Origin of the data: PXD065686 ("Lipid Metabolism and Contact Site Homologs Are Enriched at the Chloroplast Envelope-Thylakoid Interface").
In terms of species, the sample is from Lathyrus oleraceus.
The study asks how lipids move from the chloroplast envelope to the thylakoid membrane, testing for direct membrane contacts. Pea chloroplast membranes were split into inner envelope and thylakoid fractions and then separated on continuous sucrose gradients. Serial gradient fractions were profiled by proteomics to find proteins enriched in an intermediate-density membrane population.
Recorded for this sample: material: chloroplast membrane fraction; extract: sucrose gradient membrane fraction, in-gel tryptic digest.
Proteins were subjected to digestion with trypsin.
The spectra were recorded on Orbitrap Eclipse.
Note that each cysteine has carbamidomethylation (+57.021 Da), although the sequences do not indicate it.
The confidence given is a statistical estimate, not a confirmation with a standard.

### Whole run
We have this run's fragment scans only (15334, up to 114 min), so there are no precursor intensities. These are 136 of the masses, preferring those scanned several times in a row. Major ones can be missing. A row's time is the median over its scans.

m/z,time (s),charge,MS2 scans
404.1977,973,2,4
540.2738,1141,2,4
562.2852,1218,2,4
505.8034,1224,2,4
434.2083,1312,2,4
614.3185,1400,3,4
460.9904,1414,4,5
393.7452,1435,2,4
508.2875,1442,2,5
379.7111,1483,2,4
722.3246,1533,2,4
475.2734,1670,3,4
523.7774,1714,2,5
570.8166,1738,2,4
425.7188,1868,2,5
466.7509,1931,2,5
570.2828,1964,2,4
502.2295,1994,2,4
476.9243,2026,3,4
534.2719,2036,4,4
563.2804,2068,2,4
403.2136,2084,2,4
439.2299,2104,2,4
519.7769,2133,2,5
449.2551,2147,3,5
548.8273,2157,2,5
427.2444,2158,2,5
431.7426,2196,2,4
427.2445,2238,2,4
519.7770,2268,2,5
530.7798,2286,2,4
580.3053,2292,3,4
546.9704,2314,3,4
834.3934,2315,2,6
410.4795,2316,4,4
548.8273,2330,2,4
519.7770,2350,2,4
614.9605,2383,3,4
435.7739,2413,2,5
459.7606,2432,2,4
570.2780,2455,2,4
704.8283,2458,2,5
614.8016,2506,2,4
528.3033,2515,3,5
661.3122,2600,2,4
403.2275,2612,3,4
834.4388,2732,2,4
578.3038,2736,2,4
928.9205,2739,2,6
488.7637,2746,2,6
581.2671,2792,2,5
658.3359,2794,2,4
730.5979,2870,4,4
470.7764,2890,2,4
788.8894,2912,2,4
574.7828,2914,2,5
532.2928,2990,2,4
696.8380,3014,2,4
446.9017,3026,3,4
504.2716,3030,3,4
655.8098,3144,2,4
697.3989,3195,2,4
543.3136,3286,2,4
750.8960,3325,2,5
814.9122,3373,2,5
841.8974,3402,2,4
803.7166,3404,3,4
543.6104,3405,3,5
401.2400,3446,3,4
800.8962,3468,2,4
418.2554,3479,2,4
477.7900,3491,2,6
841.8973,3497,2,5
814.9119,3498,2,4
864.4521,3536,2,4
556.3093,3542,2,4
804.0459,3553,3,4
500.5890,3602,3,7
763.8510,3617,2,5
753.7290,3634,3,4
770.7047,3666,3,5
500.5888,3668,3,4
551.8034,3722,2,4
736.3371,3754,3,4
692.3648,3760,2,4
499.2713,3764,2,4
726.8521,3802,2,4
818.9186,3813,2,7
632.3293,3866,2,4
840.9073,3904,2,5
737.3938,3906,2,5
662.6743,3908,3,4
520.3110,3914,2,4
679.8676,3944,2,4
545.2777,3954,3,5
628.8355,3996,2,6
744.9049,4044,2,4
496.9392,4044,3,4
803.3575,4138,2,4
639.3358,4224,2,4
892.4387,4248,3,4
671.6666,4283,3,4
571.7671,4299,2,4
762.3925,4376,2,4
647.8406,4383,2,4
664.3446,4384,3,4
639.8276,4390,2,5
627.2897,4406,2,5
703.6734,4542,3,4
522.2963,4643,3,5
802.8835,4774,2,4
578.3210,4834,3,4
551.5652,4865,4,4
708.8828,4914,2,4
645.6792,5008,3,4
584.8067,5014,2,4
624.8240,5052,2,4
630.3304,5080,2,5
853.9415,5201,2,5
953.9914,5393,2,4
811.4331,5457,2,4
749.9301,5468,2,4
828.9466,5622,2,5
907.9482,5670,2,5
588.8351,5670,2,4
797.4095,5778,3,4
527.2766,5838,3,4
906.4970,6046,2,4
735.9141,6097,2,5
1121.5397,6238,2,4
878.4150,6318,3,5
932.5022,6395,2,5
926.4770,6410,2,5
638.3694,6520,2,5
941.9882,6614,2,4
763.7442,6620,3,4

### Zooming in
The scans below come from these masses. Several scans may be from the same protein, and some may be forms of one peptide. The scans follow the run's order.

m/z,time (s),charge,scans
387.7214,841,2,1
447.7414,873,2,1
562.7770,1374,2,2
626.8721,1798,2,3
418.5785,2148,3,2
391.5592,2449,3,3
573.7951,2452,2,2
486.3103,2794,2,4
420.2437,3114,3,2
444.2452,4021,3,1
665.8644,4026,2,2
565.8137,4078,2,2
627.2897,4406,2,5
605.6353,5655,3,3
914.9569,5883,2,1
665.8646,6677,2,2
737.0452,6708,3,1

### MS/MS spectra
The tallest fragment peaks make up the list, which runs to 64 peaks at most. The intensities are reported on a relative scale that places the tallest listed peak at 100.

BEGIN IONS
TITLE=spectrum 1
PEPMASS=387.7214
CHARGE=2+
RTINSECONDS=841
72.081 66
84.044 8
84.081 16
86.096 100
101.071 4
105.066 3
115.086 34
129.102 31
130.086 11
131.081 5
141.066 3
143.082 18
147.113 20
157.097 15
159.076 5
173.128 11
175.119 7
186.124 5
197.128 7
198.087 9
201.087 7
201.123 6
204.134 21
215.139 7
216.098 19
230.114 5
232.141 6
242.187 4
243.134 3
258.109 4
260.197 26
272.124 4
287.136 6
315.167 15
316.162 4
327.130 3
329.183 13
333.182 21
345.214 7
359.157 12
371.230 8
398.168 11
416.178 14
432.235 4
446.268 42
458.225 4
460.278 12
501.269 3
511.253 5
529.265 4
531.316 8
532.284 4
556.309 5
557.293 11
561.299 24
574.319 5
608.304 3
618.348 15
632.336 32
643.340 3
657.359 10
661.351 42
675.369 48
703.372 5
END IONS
Peak identities: 147.113 -> y1 +K, 260.197 -> y2 +I, 460.278 -> y4 +AQ[+0.9840], 531.316 -> y5 +A, 618.348 -> y6 +S, 675.369 -> y7 +G, 157.097 -> b2 +VG, 315.167 -> b4 +SA, 130.086 -> y1-NH3, 242.187 -> y2-H2O, 371.230 -> y3-H2O, 657.359 -> y7-H2O, 329.183 -> y7-H2O^2, 129.102 -> a2, 115.086 -> internal AA-CO, 131.081 -> internal SA-CO, 141.066 -> internal SA-H2O, 143.082 -> internal AA, 159.076 -> internal SA, 198.087 -> internal GSA-H2O, 201.087 -> internal AQ[+0.9840], 215.139 -> internal Q[+0.9840]I-CO, 216.098 -> internal GSA, 230.114 -> internal SAA, 243.134 -> internal Q[+0.9840]I, 272.124 -> internal AAQ[+0.9840], 287.136 -> internal GSAA, 359.157 -> internal SAAQ[+0.9840], 72.081 -> imm(V), 84.081 -> imm(K-NH3), 86.096 -> imm(L/I)
Suggested sequence: VGSAAQ[+0.9840]IK
Estimated confidence: highly likely, 90%
Alternative assignments: VGSAAQ[+0.9840]LK (less likely, 10%)
Protein: ATP synthase subunit alpha, chloroplastic (atpA, P08215)

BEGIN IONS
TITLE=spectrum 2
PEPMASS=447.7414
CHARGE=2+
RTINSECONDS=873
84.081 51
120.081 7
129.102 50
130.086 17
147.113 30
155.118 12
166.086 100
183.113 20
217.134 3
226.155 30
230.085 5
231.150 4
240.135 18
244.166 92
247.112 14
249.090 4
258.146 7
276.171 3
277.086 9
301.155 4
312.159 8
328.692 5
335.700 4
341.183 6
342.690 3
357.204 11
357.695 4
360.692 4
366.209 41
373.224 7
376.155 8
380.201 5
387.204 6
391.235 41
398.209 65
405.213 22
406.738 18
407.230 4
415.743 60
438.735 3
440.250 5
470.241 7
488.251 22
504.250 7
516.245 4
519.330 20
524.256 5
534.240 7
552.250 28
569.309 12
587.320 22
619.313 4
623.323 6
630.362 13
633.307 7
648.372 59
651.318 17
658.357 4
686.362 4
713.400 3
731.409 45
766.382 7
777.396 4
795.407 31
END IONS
Peak identities: 147.113 -> y1 +K, 244.166 -> y2 +P, 391.235 -> y3 +F, 519.330 -> y4 +K, 648.372 -> y5 +E, 795.407 -> y6 +M[+15.9949], 398.209 -> y6^2, 247.112 -> b2 +VM[+15.9949], 376.155 -> b3 +E, 504.250 -> b4 +K, 651.318 -> b5 +F, 129.102 -> y1-H2O, 130.086 -> y1-NH3, 226.155 -> y2-H2O, 373.224 -> y3-H2O, 630.362 -> y5-H2O, 731.409 -> y6-CH4SO, 777.396 -> y6-H2O, 366.209 -> y6-CH4SO^2, 183.113 -> b2-CH4SO, 440.250 -> b4-CH4SO, 587.320 -> b5-CH4SO, 633.307 -> b5-H2O, 623.323 -> a5, 415.743 -> parent-CH4SO^2, 438.735 -> parent-H2O^2, 387.204 -> internal EKF-H2O, 405.213 -> internal EKF, 552.250 -> internal M[+15.9949]EKF, 84.081 -> imm(K-NH3), 120.081 -> imm(F)
Suggested sequence: VM[+15.9949]EKFPK
Estimated confidence: almost certain, 99%
Protein: Rhodanese-like domain-containing protein 11 (KIW84_053472, A0A9D4WSS5)

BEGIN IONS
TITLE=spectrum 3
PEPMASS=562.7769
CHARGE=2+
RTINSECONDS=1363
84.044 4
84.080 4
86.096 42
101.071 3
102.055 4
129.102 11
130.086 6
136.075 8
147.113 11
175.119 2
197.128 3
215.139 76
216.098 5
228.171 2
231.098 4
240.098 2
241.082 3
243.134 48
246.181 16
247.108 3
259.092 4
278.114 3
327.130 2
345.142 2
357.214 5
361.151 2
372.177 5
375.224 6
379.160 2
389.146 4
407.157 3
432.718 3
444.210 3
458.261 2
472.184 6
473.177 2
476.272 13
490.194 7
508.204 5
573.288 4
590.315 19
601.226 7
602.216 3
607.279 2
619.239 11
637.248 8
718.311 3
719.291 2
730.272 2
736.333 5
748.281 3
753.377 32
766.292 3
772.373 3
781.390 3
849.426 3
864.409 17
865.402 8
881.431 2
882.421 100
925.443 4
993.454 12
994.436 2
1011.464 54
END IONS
Peak identities: 147.113 -> y1 +K, 246.181 -> y2 +V, 375.224 -> y3 +E, 476.272 -> y4 +T, 590.315 -> y5 +N, 753.377 -> y6 +Y, 882.421 -> y7 +Q[+0.9840], 1011.464 -> y8 +E, 243.134 -> b2 +IE, 372.177 -> b3 +Q[+0.9840], 129.102 -> y1-H2O, 130.086 -> y1-NH3, 228.171 -> y2-H2O, 357.214 -> y3-H2O, 458.261 -> y4-H2O, 573.288 -> y5-NH3, 864.409 -> y7-H2O, 865.402 -> y7-NH3, 993.454 -> y8-H2O, 994.436 -> y8-NH3, 215.139 -> a2, 216.098 -> internal NT, 231.098 -> internal TE, 241.082 -> internal EQ[+0.9840]-H2O, 259.092 -> internal EQ[+0.9840], 278.114 -> internal YN, 327.130 -> internal NTE-H2O, 345.142 -> internal NTE, 361.151 -> internal YNT-H2O, 379.160 -> internal YNT, 407.157 -> internal Q[+0.9840]YN, 444.210 -> internal NTEV, 508.204 -> internal Q[+0.9840]YNT, 84.044 -> imm(E-H2O), 84.080 -> imm(K-NH3), 86.096 -> imm(L/I), 102.055 -> imm(E), 136.075 -> imm(Y)
Suggested sequence: IEQ[+0.9840]YNTEVK
Estimated confidence: almost certain, 99%
Protein: ATP synthase subunit alpha, chloroplastic (atpA, P08215)

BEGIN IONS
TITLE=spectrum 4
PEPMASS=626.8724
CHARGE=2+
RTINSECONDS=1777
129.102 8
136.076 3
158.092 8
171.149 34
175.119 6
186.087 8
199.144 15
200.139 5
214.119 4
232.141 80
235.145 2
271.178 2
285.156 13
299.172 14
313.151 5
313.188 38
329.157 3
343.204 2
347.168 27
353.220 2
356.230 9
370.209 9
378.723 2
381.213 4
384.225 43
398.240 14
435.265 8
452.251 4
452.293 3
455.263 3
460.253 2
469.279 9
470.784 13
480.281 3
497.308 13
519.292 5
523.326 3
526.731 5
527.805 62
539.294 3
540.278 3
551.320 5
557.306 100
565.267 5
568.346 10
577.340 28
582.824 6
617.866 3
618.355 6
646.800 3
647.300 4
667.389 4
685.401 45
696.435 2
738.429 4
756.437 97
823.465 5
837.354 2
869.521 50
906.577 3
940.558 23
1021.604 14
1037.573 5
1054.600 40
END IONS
Peak identities: 175.119 -> y1 +R, 232.141 -> y2 +G, 347.168 -> y3 +D, 460.253 -> y4 +I, 557.306 -> y5 +P, 685.401 -> y6 +K, 343.204 -> y6^2, 756.437 -> y7 +A, 378.723 -> y7^2, 869.521 -> y8 +L, 435.265 -> y8^2, 940.558 -> y9 +A, 470.784 -> y9^2, 1054.600 -> y10 +N, 527.805 -> y10^2, 577.340 -> y11^2 +V, 199.144 -> b2 +VV, 313.188 -> b3 +N, 384.225 -> b4 +A, 497.308 -> b5 +L, 568.346 -> b6 +A, 696.435 -> b7 +K, 906.577 -> b9 +PI, 1021.604 -> b10 +D, 158.092 -> y1-NH3, 329.157 -> y3-H2O, 539.294 -> y5-H2O, 540.278 -> y5-NH3, 667.389 -> y6-H2O, 738.429 -> y7-H2O, 370.209 -> y7-NH3^2, 1037.573 -> y10-NH3, 519.292 -> y10-NH3^2, 480.281 -> b5-NH3, 551.320 -> b6-NH3, 171.149 -> a2, 356.230 -> a4, 617.866 -> parent-H2O^2, 618.355 -> parent-NH3^2, 186.087 -> internal NA, 200.139 -> internal AK, 214.119 -> internal VN, 285.156 -> internal VNA, 299.172 -> internal NAL, 398.240 -> internal VNAL
Suggested sequence: VVNALAKPIDGR
Estimated confidence: almost certain, 99%
Protein: ATP synthase subunit alpha, chloroplastic (atpA, P08215)

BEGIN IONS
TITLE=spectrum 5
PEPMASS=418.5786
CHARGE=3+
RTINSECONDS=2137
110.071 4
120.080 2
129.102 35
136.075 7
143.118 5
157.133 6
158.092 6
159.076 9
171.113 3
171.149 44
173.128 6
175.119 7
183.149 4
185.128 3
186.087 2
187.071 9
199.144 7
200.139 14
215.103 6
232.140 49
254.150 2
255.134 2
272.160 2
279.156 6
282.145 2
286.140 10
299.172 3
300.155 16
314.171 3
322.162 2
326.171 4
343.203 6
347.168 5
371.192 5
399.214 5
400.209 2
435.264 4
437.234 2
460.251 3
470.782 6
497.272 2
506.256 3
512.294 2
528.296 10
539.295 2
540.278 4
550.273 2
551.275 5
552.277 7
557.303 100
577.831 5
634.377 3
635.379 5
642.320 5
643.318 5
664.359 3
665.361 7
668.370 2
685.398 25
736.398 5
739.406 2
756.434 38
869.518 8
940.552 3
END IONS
Compared with scan 4, this peptide measures about 0.98 Da heavier. Recurring here: scan 4's y5, y6, y6^2, y7, y8, y8^2, y9 and y9^2. Shifted by that mass, divided by the ion's charge: that scan's b3 to 314.171, y10^2 to 528.296, y11^2 to 577.831.
Peak identities: 175.119 -> y1 +R, 232.140 -> y2 +G, 347.168 -> y3 +D, 460.251 -> y4 +I, 557.303 -> y5 +P, 279.156 -> y5^2, 685.398 -> y6 +K, 343.203 -> y6^2, 756.434 -> y7 +A, 869.518 -> y8 +L, 435.264 -> y8^2, 940.552 -> y9 +A, 470.782 -> y9^2, 528.296 -> y10^2 +N[+0.9840], 577.831 -> y11^2 +V, 199.144 -> b2 +VV, 314.171 -> b3 +N[+0.9840], 158.092 -> y1-NH3, 539.295 -> y5-H2O, 540.278 -> y5-NH3, 668.370 -> y6-NH3, 739.406 -> y7-NH3, 171.149 -> a2, 157.133 -> internal AL-CO, 159.076 -> internal N[+0.9840]A-CO, 185.128 -> internal AL, 187.071 -> internal N[+0.9840]A, 200.139 -> internal AK, 215.103 -> internal VN[+0.9840], 286.140 -> internal VN[+0.9840]A, 300.155 -> internal N[+0.9840]AL, 326.171 -> internal PID, 371.192 -> internal N[+0.9840]ALA
Suggested sequence: VVN[+0.9840]ALAKPIDGR
Estimated confidence: almost certain, 99%
Protein: ATP synthase subunit alpha, chloroplastic (atpA, P08215)

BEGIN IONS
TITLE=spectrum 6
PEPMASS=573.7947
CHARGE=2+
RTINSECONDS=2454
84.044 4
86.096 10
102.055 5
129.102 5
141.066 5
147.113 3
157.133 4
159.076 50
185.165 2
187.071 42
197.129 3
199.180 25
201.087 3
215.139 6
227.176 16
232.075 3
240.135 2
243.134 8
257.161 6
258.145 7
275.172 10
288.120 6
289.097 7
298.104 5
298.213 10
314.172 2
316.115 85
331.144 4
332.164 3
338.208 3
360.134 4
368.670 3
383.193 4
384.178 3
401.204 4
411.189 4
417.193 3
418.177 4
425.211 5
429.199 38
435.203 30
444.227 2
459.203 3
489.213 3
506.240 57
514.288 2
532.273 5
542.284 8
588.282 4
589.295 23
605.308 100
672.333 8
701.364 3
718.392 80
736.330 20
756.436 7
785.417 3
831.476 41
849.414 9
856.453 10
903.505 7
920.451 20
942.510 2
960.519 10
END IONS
Peak identities: 147.113 -> y1 +K, 275.172 -> y2 +Q, 435.203 -> y3 +C, 506.240 -> y4 +A, 605.308 -> y5 +V, 718.392 -> y6 +I, 831.476 -> y7 +L, 960.519 -> y8 +E, 187.071 -> b2 +DA, 316.115 -> b3 +E, 429.199 -> b4 +L, 542.284 -> b5 +I, 129.102 -> y1-H2O, 257.161 -> y2-H2O, 258.145 -> y2-NH3, 417.193 -> y3-H2O, 418.177 -> y3-NH3, 489.213 -> y4-NH3, 588.282 -> y5-NH3, 701.364 -> y6-NH3, 942.510 -> y8-H2O, 298.104 -> b3-H2O, 411.189 -> b4-H2O, 159.076 -> a2, 288.120 -> a3, 401.204 -> a4, 514.288 -> a5, 201.087 -> internal AE, 215.139 -> internal EL-CO, 232.075 -> internal AC, 243.134 -> internal EL, 289.097 -> internal CQ, 314.172 -> internal AEL, 331.144 -> internal VAC, 360.134 -> internal ACQ, 444.227 -> internal IVAC, 459.203 -> internal VACQ, 84.044 -> imm(E-H2O), 86.096 -> imm(L/I), 102.055 -> imm(E)
Suggested sequence: DAELIVACQK
Estimated confidence: almost certain, 99%
Protein: Rhodanese-like domain-containing protein 11 (KIW84_053472, A0A9D4WSS5)
Probable co-eluting peptide: LLAIM[+15.9949]GPSGSGK/2 at m/z 573.81, with 227.176 -> b2, 298.213 -> b3, 532.273 -> y6, 589.295 -> y7, 736.330 -> y8, 849.414 -> y9, 920.451 -> y10

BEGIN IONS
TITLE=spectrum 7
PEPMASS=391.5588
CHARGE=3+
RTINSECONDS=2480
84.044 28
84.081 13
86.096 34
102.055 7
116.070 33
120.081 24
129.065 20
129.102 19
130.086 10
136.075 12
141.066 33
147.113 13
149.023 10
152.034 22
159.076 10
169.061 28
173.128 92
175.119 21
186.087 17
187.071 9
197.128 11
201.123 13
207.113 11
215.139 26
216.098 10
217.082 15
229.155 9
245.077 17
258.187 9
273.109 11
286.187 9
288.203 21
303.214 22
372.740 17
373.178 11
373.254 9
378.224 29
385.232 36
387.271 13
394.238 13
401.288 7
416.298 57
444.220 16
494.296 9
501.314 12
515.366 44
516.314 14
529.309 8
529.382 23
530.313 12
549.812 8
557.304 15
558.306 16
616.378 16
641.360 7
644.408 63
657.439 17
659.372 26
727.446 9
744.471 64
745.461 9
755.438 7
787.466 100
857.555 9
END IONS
Peak identities: 147.113 -> y1 +K, 303.214 -> y2 +R, 416.298 -> y3 +I, 529.382 -> y4 +I, 657.439 -> y5 +Q, 744.471 -> y6 +S, 372.740 -> y6^2, 857.555 -> y7 +I, 187.071 -> b2 +AD, 129.102 -> y1-H2O, 130.086 -> y1-NH3, 286.187 -> y2-NH3, 727.446 -> y6-NH3, 169.061 -> b2-H2O, 159.076 -> a2, 84.044 -> imm(E-H2O), 84.081 -> imm(K-NH3), 86.096 -> imm(L/I), 102.055 -> imm(E)
Suggested sequence: ADEISQIIRK
Estimated confidence: almost certain, 99%
Protein: ATP synthase subunit alpha, chloroplastic (atpA, P08215)

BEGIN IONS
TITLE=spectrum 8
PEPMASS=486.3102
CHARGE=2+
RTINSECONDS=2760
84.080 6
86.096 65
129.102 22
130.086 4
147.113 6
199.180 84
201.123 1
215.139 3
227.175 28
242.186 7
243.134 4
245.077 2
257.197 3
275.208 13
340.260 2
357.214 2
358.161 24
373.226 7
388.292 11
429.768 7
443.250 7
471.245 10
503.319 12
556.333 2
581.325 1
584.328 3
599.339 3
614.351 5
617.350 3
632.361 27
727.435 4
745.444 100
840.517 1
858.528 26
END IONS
Peak identities: 147.113 -> y1 +K, 275.208 -> y2 +K, 388.292 -> y3 +L, 503.319 -> y4 +D, 632.361 -> y5 +E, 745.444 -> y6 +L, 373.226 -> y6^2, 858.528 -> y7 +L, 429.768 -> y7^2, 227.175 -> b2 +LL, 340.260 -> b3 +L, 584.328 -> b5 +ED, 129.102 -> y1-H2O, 130.086 -> y1-NH3, 257.197 -> y2-H2O, 614.351 -> y5-H2O, 727.435 -> y6-H2O, 840.517 -> y7-H2O, 199.180 -> a2, 556.333 -> a5, 215.139 -> internal LE-CO, 242.186 -> internal LK, 243.134 -> internal LE, 245.077 -> internal ED, 357.214 -> internal DLK, 358.161 -> internal LED, 471.245 -> internal LLED, 84.080 -> imm(K-NH3), 86.096 -> imm(L/I)
Suggested sequence: LLLEDLKK
Estimated confidence: almost certain, 99%
Protein: Protochlorophyllide reductase, chloroplastic (3PCR, Q01289)

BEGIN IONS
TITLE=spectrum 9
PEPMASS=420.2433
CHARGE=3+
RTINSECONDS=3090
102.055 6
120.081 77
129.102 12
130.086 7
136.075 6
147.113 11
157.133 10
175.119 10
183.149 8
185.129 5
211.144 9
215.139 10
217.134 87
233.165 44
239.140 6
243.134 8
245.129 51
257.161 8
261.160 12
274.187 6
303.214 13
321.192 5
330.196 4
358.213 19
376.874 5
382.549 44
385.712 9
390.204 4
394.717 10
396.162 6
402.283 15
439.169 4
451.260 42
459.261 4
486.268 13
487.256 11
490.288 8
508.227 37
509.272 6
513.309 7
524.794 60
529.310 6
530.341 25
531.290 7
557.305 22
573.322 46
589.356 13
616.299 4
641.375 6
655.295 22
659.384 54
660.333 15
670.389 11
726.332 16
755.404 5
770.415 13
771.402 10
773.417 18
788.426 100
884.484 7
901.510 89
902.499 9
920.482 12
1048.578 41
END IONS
Peak identities: 147.113 -> y1 +K, 303.214 -> y2 +R, 402.283 -> y3 +V, 530.341 -> y4 +Q, 659.384 -> y5 +E, 330.196 -> y5^2, 788.426 -> y6 +E, 394.717 -> y6^2, 901.510 -> y7 +L, 451.260 -> y7^2, 1048.578 -> y8 +F, 524.794 -> y8^2, 573.322 -> y9^2 +P, 382.549 -> y9^3, 211.144 -> b2 +IP, 358.213 -> b3 +F, 129.102 -> y1-H2O, 130.086 -> y1-NH3, 513.309 -> y4-NH3, 257.161 -> y4-NH3^2, 641.375 -> y5-H2O, 321.192 -> y5-H2O^2, 770.415 -> y6-H2O, 771.402 -> y6-NH3, 385.712 -> y6-H2O^2, 884.484 -> y7-NH3, 183.149 -> a2, 215.139 -> internal LE-CO, 217.134 -> internal PF-CO, 233.165 -> internal FL-CO, 243.134 -> internal LE, 245.129 -> internal PF, 261.160 -> internal FL, 390.204 -> internal FLE, 487.256 -> internal PFLE, 616.299 -> internal PFLEE, 102.055 -> imm(E), 120.081 -> imm(F)
Suggested sequence: IPFLEEQVRK
Estimated confidence: almost certain, 99%
Protein: Protein PLASTID TRANSCRIPTIONALLY ACTIVE 7 (KIW84_052356, A0A9D5AF15)

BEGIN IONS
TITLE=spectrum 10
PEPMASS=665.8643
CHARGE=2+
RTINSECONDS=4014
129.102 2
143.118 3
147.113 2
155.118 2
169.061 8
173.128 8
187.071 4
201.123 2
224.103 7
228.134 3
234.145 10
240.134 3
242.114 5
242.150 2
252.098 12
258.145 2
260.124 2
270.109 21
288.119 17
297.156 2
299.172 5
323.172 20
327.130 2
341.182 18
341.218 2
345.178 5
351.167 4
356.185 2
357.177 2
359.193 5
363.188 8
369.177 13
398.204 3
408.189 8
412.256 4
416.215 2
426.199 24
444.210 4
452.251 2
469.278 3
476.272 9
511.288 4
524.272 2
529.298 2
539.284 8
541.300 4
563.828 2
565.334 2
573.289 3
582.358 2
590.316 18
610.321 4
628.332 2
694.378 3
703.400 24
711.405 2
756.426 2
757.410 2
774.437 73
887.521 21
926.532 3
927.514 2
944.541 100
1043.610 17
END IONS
Peak identities: 147.113 -> y1 +K, 234.145 -> y2 +S, 363.188 -> y3 +E, 476.272 -> y4 +L, 590.316 -> y5 +N, 703.400 -> y6 +L, 774.437 -> y7 +A, 887.521 -> y8 +I, 944.541 -> y9 +G, 1043.610 -> y10 +V, 187.071 -> b2 +EG, 288.119 -> b3 +T, 444.210 -> b5 +VG, 628.332 -> b7 +IA, 129.102 -> y1-H2O, 345.178 -> y3-H2O, 573.289 -> y5-NH3, 756.426 -> y7-H2O, 757.410 -> y7-NH3, 926.532 -> y9-H2O, 927.514 -> y9-NH3, 563.828 -> y11-H2O^2, 169.061 -> b2-H2O, 270.109 -> b3-H2O, 369.177 -> b4-H2O, 426.199 -> b5-H2O, 539.284 -> b6-H2O, 610.321 -> b7-H2O, 260.124 -> a3, 416.215 -> a5, 173.128 -> internal TV-CO, 201.123 -> internal TV, 228.134 -> internal LN, 240.134 -> internal GTV-H2O, 242.150 -> internal GIA, 258.145 -> internal GTV, 299.172 -> internal ALN, 341.218 -> internal LNL, 357.177 -> internal NLE, 412.256 -> internal IALN
Suggested sequence: EGTVGIALNLESK
Estimated confidence: almost certain, 99%
Protein: ATP synthase subunit alpha, chloroplastic (atpA, P08215)

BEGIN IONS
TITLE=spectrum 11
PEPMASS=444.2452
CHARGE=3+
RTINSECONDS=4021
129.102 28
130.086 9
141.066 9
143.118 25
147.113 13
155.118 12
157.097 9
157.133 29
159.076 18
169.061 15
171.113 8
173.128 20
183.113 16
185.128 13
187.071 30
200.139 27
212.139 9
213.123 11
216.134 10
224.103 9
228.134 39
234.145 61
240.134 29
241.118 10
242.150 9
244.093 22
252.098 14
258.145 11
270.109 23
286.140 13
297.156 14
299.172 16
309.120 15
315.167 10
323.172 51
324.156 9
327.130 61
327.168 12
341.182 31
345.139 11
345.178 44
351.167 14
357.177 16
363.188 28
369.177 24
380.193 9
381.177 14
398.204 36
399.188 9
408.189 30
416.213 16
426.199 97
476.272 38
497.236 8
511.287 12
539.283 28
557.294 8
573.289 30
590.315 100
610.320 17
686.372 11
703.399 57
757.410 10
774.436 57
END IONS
Same neutral mass as scan 10, at another charge and at about the same time. Shared peaks include scan 10's b2, y1, y2, y3, y4, y5, y6 and y7.
Peak identities: 147.113 -> y1 +K, 234.145 -> y2 +S, 363.188 -> y3 +E, 476.272 -> y4 +L, 590.315 -> y5 +N, 703.399 -> y6 +L, 774.436 -> y7 +A, 187.071 -> b2 +EG, 557.294 -> b6, 129.102 -> y1-H2O, 130.086 -> y1-NH3, 216.134 -> y2-H2O, 345.178 -> y3-H2O, 573.289 -> y5-NH3, 686.372 -> y6-NH3, 757.410 -> y7-NH3, 169.061 -> b2-H2O, 270.109 -> b3-H2O, 369.177 -> b4-H2O, 426.199 -> b5-H2O, 539.283 -> b6-H2O, 610.320 -> b7-H2O, 159.076 -> a2, 143.118 -> internal GI-CO, 157.097 -> internal VG, 157.133 -> internal IA-CO, 171.113 -> internal GI, 185.128 -> internal IA, 200.139 -> internal LN-CO, 228.134 -> internal LN, 240.134 -> internal GTV-H2O, 242.150 -> internal GIA, 258.145 -> internal GTV, 299.172 -> internal ALN, 315.167 -> internal GTVG, 357.177 -> internal NLE
Suggested sequence: EGTVGIALNLESK
Estimated confidence: almost certain, 99%
Protein: ATP synthase subunit alpha, chloroplastic (atpA, P08215)

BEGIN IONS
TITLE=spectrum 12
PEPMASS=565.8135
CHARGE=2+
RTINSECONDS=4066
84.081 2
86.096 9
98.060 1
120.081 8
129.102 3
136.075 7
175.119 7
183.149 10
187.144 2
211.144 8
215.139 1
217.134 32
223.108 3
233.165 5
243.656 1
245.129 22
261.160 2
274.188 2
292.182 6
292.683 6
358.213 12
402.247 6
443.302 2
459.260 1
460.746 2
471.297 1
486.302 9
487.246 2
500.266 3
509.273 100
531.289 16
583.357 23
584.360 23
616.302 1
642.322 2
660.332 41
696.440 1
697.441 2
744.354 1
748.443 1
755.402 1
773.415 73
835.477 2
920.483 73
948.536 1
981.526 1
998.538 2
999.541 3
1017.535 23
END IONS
Compared with scan 9, the neutral mass is about 128.10 Da lighter. Recurring here: that scan's b2 and b3. Moved by the same mass: scan 9's y2 to 175.119 (y1 here), y3 to 274.188 (y2 here), y4 to 402.247 (y3 here), y5 to 531.289 (y4 here), y6 to 660.332 (y5 here).
Peak identities: 175.119 -> y1 +R, 274.188 -> y2 +V, 402.247 -> y3 +Q, 531.289 -> y4 +E, 660.332 -> y5 +E, 773.415 -> y6 +L, 920.483 -> y7 +F, 460.746 -> y7^2, 1017.535 -> y8 +P, 509.273 -> y8^2, 211.144 -> b2 +IP, 358.213 -> b3 +F, 471.297 -> b4 +L, 642.322 -> y5-H2O, 755.402 -> y6-H2O, 500.266 -> y8-H2O^2, 183.149 -> a2, 443.302 -> a4, 217.134 -> internal PF-CO, 233.165 -> internal FL-CO, 245.129 -> internal PF, 261.160 -> internal FL, 616.302 -> internal PFLEE, 744.354 -> internal PFLEEQ, 86.096 -> imm(L/I), 120.081 -> imm(F)
Suggested sequence: IPFLEEQVR
Estimated confidence: almost certain, 99%
Protein: Protein PLASTID TRANSCRIPTIONALLY ACTIVE 7 (KIW84_052356, A0A9D5AF15)

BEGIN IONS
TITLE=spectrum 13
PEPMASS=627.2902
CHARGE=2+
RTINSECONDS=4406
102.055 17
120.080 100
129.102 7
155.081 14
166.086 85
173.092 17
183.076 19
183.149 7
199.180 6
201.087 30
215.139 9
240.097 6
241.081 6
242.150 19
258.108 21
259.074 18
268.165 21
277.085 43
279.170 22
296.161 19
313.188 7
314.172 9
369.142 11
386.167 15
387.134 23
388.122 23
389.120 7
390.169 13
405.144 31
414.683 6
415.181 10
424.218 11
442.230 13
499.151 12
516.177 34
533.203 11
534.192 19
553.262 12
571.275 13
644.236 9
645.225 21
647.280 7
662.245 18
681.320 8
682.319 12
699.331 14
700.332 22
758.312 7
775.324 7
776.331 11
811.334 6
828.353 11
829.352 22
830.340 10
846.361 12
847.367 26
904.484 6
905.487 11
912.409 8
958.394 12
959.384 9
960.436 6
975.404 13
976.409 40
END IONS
Peak identities: 166.086 -> y1 +F, 279.170 -> y2 +L, 201.087 -> b2 +EA, 314.172 -> b3 +I, 442.230 -> b4 +Q, 571.275 -> b5 +E, 699.331 -> b6 +Q, 846.361 -> b7 +M[+15.9949], 975.404 -> b8 +E, 183.076 -> b2-H2O, 296.161 -> b3-H2O, 424.218 -> b4-H2O, 553.262 -> b5-H2O, 681.320 -> b6-H2O, 828.353 -> b7-H2O, 958.394 -> b8-NH3, 102.055 -> a1, 173.092 -> a2, 240.097 -> internal QE-H2O, 242.150 -> internal IQ, 258.108 -> internal QE, 259.074 -> internal M[+15.9949]E-H2O, 277.085 -> internal M[+15.9949]E, 313.188 -> internal AIQ, 386.167 -> internal QEQ, 387.134 -> internal EQM[+15.9949]-H2O, 390.169 -> internal M[+15.9949]EL, 405.144 -> internal EQM[+15.9949], 533.203 -> internal QEQM[+15.9949], 120.080 -> imm(F)
Suggested sequence: EAIQEQM[+15.9949]ELF
Estimated confidence: almost certain, 99%
Protein: ATP synthase subunit alpha, chloroplastic (atpA, P08215)

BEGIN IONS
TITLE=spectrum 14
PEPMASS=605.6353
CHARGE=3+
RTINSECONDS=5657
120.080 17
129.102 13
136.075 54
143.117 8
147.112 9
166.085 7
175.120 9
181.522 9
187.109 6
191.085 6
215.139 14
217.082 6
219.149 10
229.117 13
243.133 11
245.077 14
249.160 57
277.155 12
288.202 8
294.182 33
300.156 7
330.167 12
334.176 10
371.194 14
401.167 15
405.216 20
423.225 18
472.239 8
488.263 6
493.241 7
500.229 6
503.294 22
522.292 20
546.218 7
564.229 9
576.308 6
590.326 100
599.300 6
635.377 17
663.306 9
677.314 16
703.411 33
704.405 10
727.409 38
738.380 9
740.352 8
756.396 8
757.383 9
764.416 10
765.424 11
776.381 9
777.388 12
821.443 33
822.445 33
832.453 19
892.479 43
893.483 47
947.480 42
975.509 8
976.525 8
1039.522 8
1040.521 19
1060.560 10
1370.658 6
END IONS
Peak identities: 147.112 -> y1 +K, 294.182 -> y2 +F, 423.225 -> y3 +E, 522.292 -> y4 +V, 635.377 -> y5 +L, 764.416 -> y6 +E, 821.443 -> y7 +G, 892.479 -> y8 +A, 1039.522 -> y9 +M[+15.9949], 277.155 -> b2 +IY, 334.176 -> b3 +G, 677.314 -> b6 +LDD, 776.381 -> b7 +V, 129.102 -> y1-H2O, 405.216 -> y3-H2O, 975.509 -> y9-CH4SO, 249.160 -> a2, 300.156 -> internal GEL, 401.167 -> internal GLDD, 120.080 -> imm(F), 136.075 -> imm(Y), 822.445 -> y7 isotope, 893.483 -> y8 isotope
Suggested sequence: IYGLDDVM[+15.9949]AGELVEFK
Estimated confidence: almost certain, 99%
Protein: ATP synthase subunit alpha, chloroplastic (atpA, P08215)
Probable co-eluting peptide: IEQLNSAIDEISSQLR/3 at m/z 605.99, with 175.120 -> y1, 243.133 -> b2, 288.202 -> y2, 371.194 -> b3, 503.294 -> y4, 590.326 -> y5, 703.411 -> y6, 832.453 -> y7, 947.480 -> y8, 1060.560 -> y9

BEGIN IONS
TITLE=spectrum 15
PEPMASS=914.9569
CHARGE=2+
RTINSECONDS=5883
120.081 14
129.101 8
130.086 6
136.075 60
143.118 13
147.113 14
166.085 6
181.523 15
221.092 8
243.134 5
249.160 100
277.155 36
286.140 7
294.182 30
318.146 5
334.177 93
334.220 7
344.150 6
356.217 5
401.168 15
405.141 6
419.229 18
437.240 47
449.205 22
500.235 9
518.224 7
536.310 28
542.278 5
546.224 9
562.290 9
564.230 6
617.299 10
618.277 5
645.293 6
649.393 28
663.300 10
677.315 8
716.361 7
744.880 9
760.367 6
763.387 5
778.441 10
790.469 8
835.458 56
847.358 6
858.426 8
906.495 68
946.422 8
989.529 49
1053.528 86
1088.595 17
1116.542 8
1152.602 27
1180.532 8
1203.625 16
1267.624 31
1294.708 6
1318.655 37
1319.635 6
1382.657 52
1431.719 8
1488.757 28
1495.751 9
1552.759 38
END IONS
Peak identities: 147.113 -> y1 +K, 294.182 -> y2 +F, 1152.602 -> y10, 1267.624 -> y11 +D, 1382.657 -> y12 +D, 1495.751 -> y13 +L, 1552.759 -> y14 +G, 858.426 -> y15^2 +Y, 277.155 -> b2 +IY, 334.177 -> b3 +G, 562.290 -> b5 +LD, 677.315 -> b6 +D, 129.101 -> y1-H2O, 130.086 -> y1-NH3, 1088.595 -> y10-CH4SO, 1203.625 -> y11-CH4SO, 1318.655 -> y12-CH4SO, 1488.757 -> y14-CH4SO, 249.160 -> a2, 221.092 -> internal YG, 243.134 -> internal EL, 286.140 -> internal GLD, 401.168 -> internal GLDD, 449.205 -> internal YGLD, 120.081 -> imm(F), 136.075 -> imm(Y)
Suggested sequence: IYGLDDIM[+15.9949]AGELVEFK
Estimated confidence: highly likely, 95%
Protein: a variant or close relative of ATP synthase subunit alpha, chloroplastic (atpA, P08215)

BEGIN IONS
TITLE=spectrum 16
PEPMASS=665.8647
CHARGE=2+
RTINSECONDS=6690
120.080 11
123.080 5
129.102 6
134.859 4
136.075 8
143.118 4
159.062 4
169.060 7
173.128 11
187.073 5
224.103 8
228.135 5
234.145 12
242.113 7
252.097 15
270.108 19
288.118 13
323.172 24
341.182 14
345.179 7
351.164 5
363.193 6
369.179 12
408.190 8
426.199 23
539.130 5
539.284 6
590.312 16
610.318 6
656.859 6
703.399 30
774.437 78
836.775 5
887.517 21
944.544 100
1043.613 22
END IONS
The same precursor as scan 10, but 45 min later. The peaks in common include that scan's y2, y3, y5, y6, y7, y8, y9 and y10.
Peak identities: 234.145 -> y2 +SK, 363.193 -> y3 +E, 590.312 -> y5 +NL, 703.399 -> y6 +L, 774.437 -> y7 +A, 887.517 -> y8 +I, 944.544 -> y9 +G, 1043.613 -> y10 +V, 187.073 -> b2 +EG, 288.118 -> b3 +T, 129.102 -> y1-H2O, 345.179 -> y3-H2O, 169.060 -> b2-H2O, 270.108 -> b3-H2O, 369.179 -> b4-H2O, 426.199 -> b5-H2O, 539.284 -> b6-H2O, 610.318 -> b7-H2O, 656.859 -> parent-H2O^2, 228.135 -> internal LN
Suggested sequence: EGTVGIALNLESK
Estimated confidence: almost certain, 99%
Protein: ATP synthase subunit alpha, chloroplastic (atpA, P08215)

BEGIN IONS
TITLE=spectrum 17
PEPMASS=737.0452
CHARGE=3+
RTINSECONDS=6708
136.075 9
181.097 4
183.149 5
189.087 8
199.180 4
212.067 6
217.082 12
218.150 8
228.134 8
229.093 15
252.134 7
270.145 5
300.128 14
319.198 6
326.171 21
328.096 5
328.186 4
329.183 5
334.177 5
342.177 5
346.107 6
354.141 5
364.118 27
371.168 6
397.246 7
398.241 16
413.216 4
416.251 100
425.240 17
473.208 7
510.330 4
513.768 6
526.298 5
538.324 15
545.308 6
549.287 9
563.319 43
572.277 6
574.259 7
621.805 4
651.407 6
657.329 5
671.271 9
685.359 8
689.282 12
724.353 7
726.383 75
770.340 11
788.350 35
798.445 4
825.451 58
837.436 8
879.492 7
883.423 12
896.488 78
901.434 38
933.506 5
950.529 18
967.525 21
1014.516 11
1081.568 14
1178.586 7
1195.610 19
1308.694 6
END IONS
Peak identities: 218.150 -> y2 +AK, 319.198 -> y3 +T, 416.251 -> y4 +P, 563.319 -> y5 +F, 726.383 -> y6 +Y, 825.451 -> y7 +V, 896.488 -> y8 +A, 967.525 -> y9 +A, 1081.568 -> y10 +N, 1195.610 -> y11 +N, 1308.694 -> y12 +I, 217.082 -> b2 +SE, 364.118 -> b3 +M[+15.9949], 574.259 -> b5 +PL, 689.282 -> b6 +D, 788.350 -> b7 +V, 901.434 -> b8 +L, 1014.516 -> b9 +I, 398.241 -> y4-H2O, 545.308 -> y5-H2O, 1178.586 -> y11-NH3, 346.107 -> b3-H2O, 671.271 -> b6-H2O, 724.353 -> b7-CH4SO, 770.340 -> b7-H2O, 837.436 -> b8-CH4SO, 883.423 -> b8-H2O, 189.087 -> a2, 228.134 -> internal IN, 229.093 -> internal NN, 252.134 -> internal PTA-H2O, 270.145 -> internal PTA, 300.128 -> internal NNA, 326.171 -> internal PLD, 328.186 -> internal LDV, 334.177 -> internal AVY, 342.177 -> internal INN, 371.168 -> internal NNAA, 413.216 -> internal INNA, 425.240 -> internal PLDV, 473.208 -> internal M[+15.9949]PLD, 538.324 -> internal PLDVL, 651.407 -> internal PLDVLI, 136.075 -> imm(Y)
Suggested sequence: SEM[+15.9949]PLDVLINNAAVYFPTAK
Estimated confidence: almost certain, 99%
Protein: Protochlorophyllide reductase, chloroplastic (3PCR, Q01289)

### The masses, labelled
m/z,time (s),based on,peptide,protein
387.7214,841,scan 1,VGSAAQ[+0.9840]IK,atpA
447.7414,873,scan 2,VM[+15.9949]EKFPK,Rhodanese-like domain-containing protein 11 (A0A9D4WSS5)
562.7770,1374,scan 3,IEQ[+0.9840]YNTEVK,atpA
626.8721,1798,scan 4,VVNALAKPIDGR,atpA
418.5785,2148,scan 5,VVN[+0.9840]ALAKPIDGR,atpA
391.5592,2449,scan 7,ADEISQIIRK,atpA
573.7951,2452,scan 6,DAELIVACQK,Rhodanese-like domain-containing protein 11 (A0A9D4WSS5)
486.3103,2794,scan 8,LLLEDLKK,3PCR
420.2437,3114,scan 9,IPFLEEQVRK,Protein PLASTID TRANSCRIPTIONALLY ACTIVE 7 (A0A9D5AF15)
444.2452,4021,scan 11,EGTVGIALNLESK,atpA
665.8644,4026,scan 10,EGTVGIALNLESK,atpA
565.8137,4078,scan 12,IPFLEEQVR,Protein PLASTID TRANSCRIPTIONALLY ACTIVE 7 (A0A9D5AF15)
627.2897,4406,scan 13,EAIQEQM[+15.9949]ELF,atpA
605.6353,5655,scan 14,IYGLDDVM[+15.9949]AGELVEFK,atpA
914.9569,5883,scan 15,IYGLDDIM[+15.9949]AGELVEFK,a variant or close relative of atpA
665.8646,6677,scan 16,EGTVGIALNLESK,atpA
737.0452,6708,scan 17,SEM[+15.9949]PLDVLINNAAVYFPTAK,3PCR

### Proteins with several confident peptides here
- Scans 1, 3, 4, 5, 7, 10, 11, 13, 14, 15 and 16: 8 peptides of ATP synthase subunit alpha, chloroplastic (atpA, P08215) or of its close relatives.
- Scans 2 and 6: 2 peptides of Rhodanese-like domain-containing protein 11 (KIW84_053472, A0A9D4WSS5). These scans cover residues 168-184 of its 290 residues.
- Scans 8 and 17: 2 peptides of Protochlorophyllide reductase, chloroplastic (3PCR, Q01289). These scans cover residues 161-180 and 206-213 of its 399 residues.
- Scans 9 and 12: 2 peptides of Protein PLASTID TRANSCRIPTIONALLY ACTIVE 7 (KIW84_052356, A0A9D5AF15). These scans cover residues 68-77 of its 165 residues.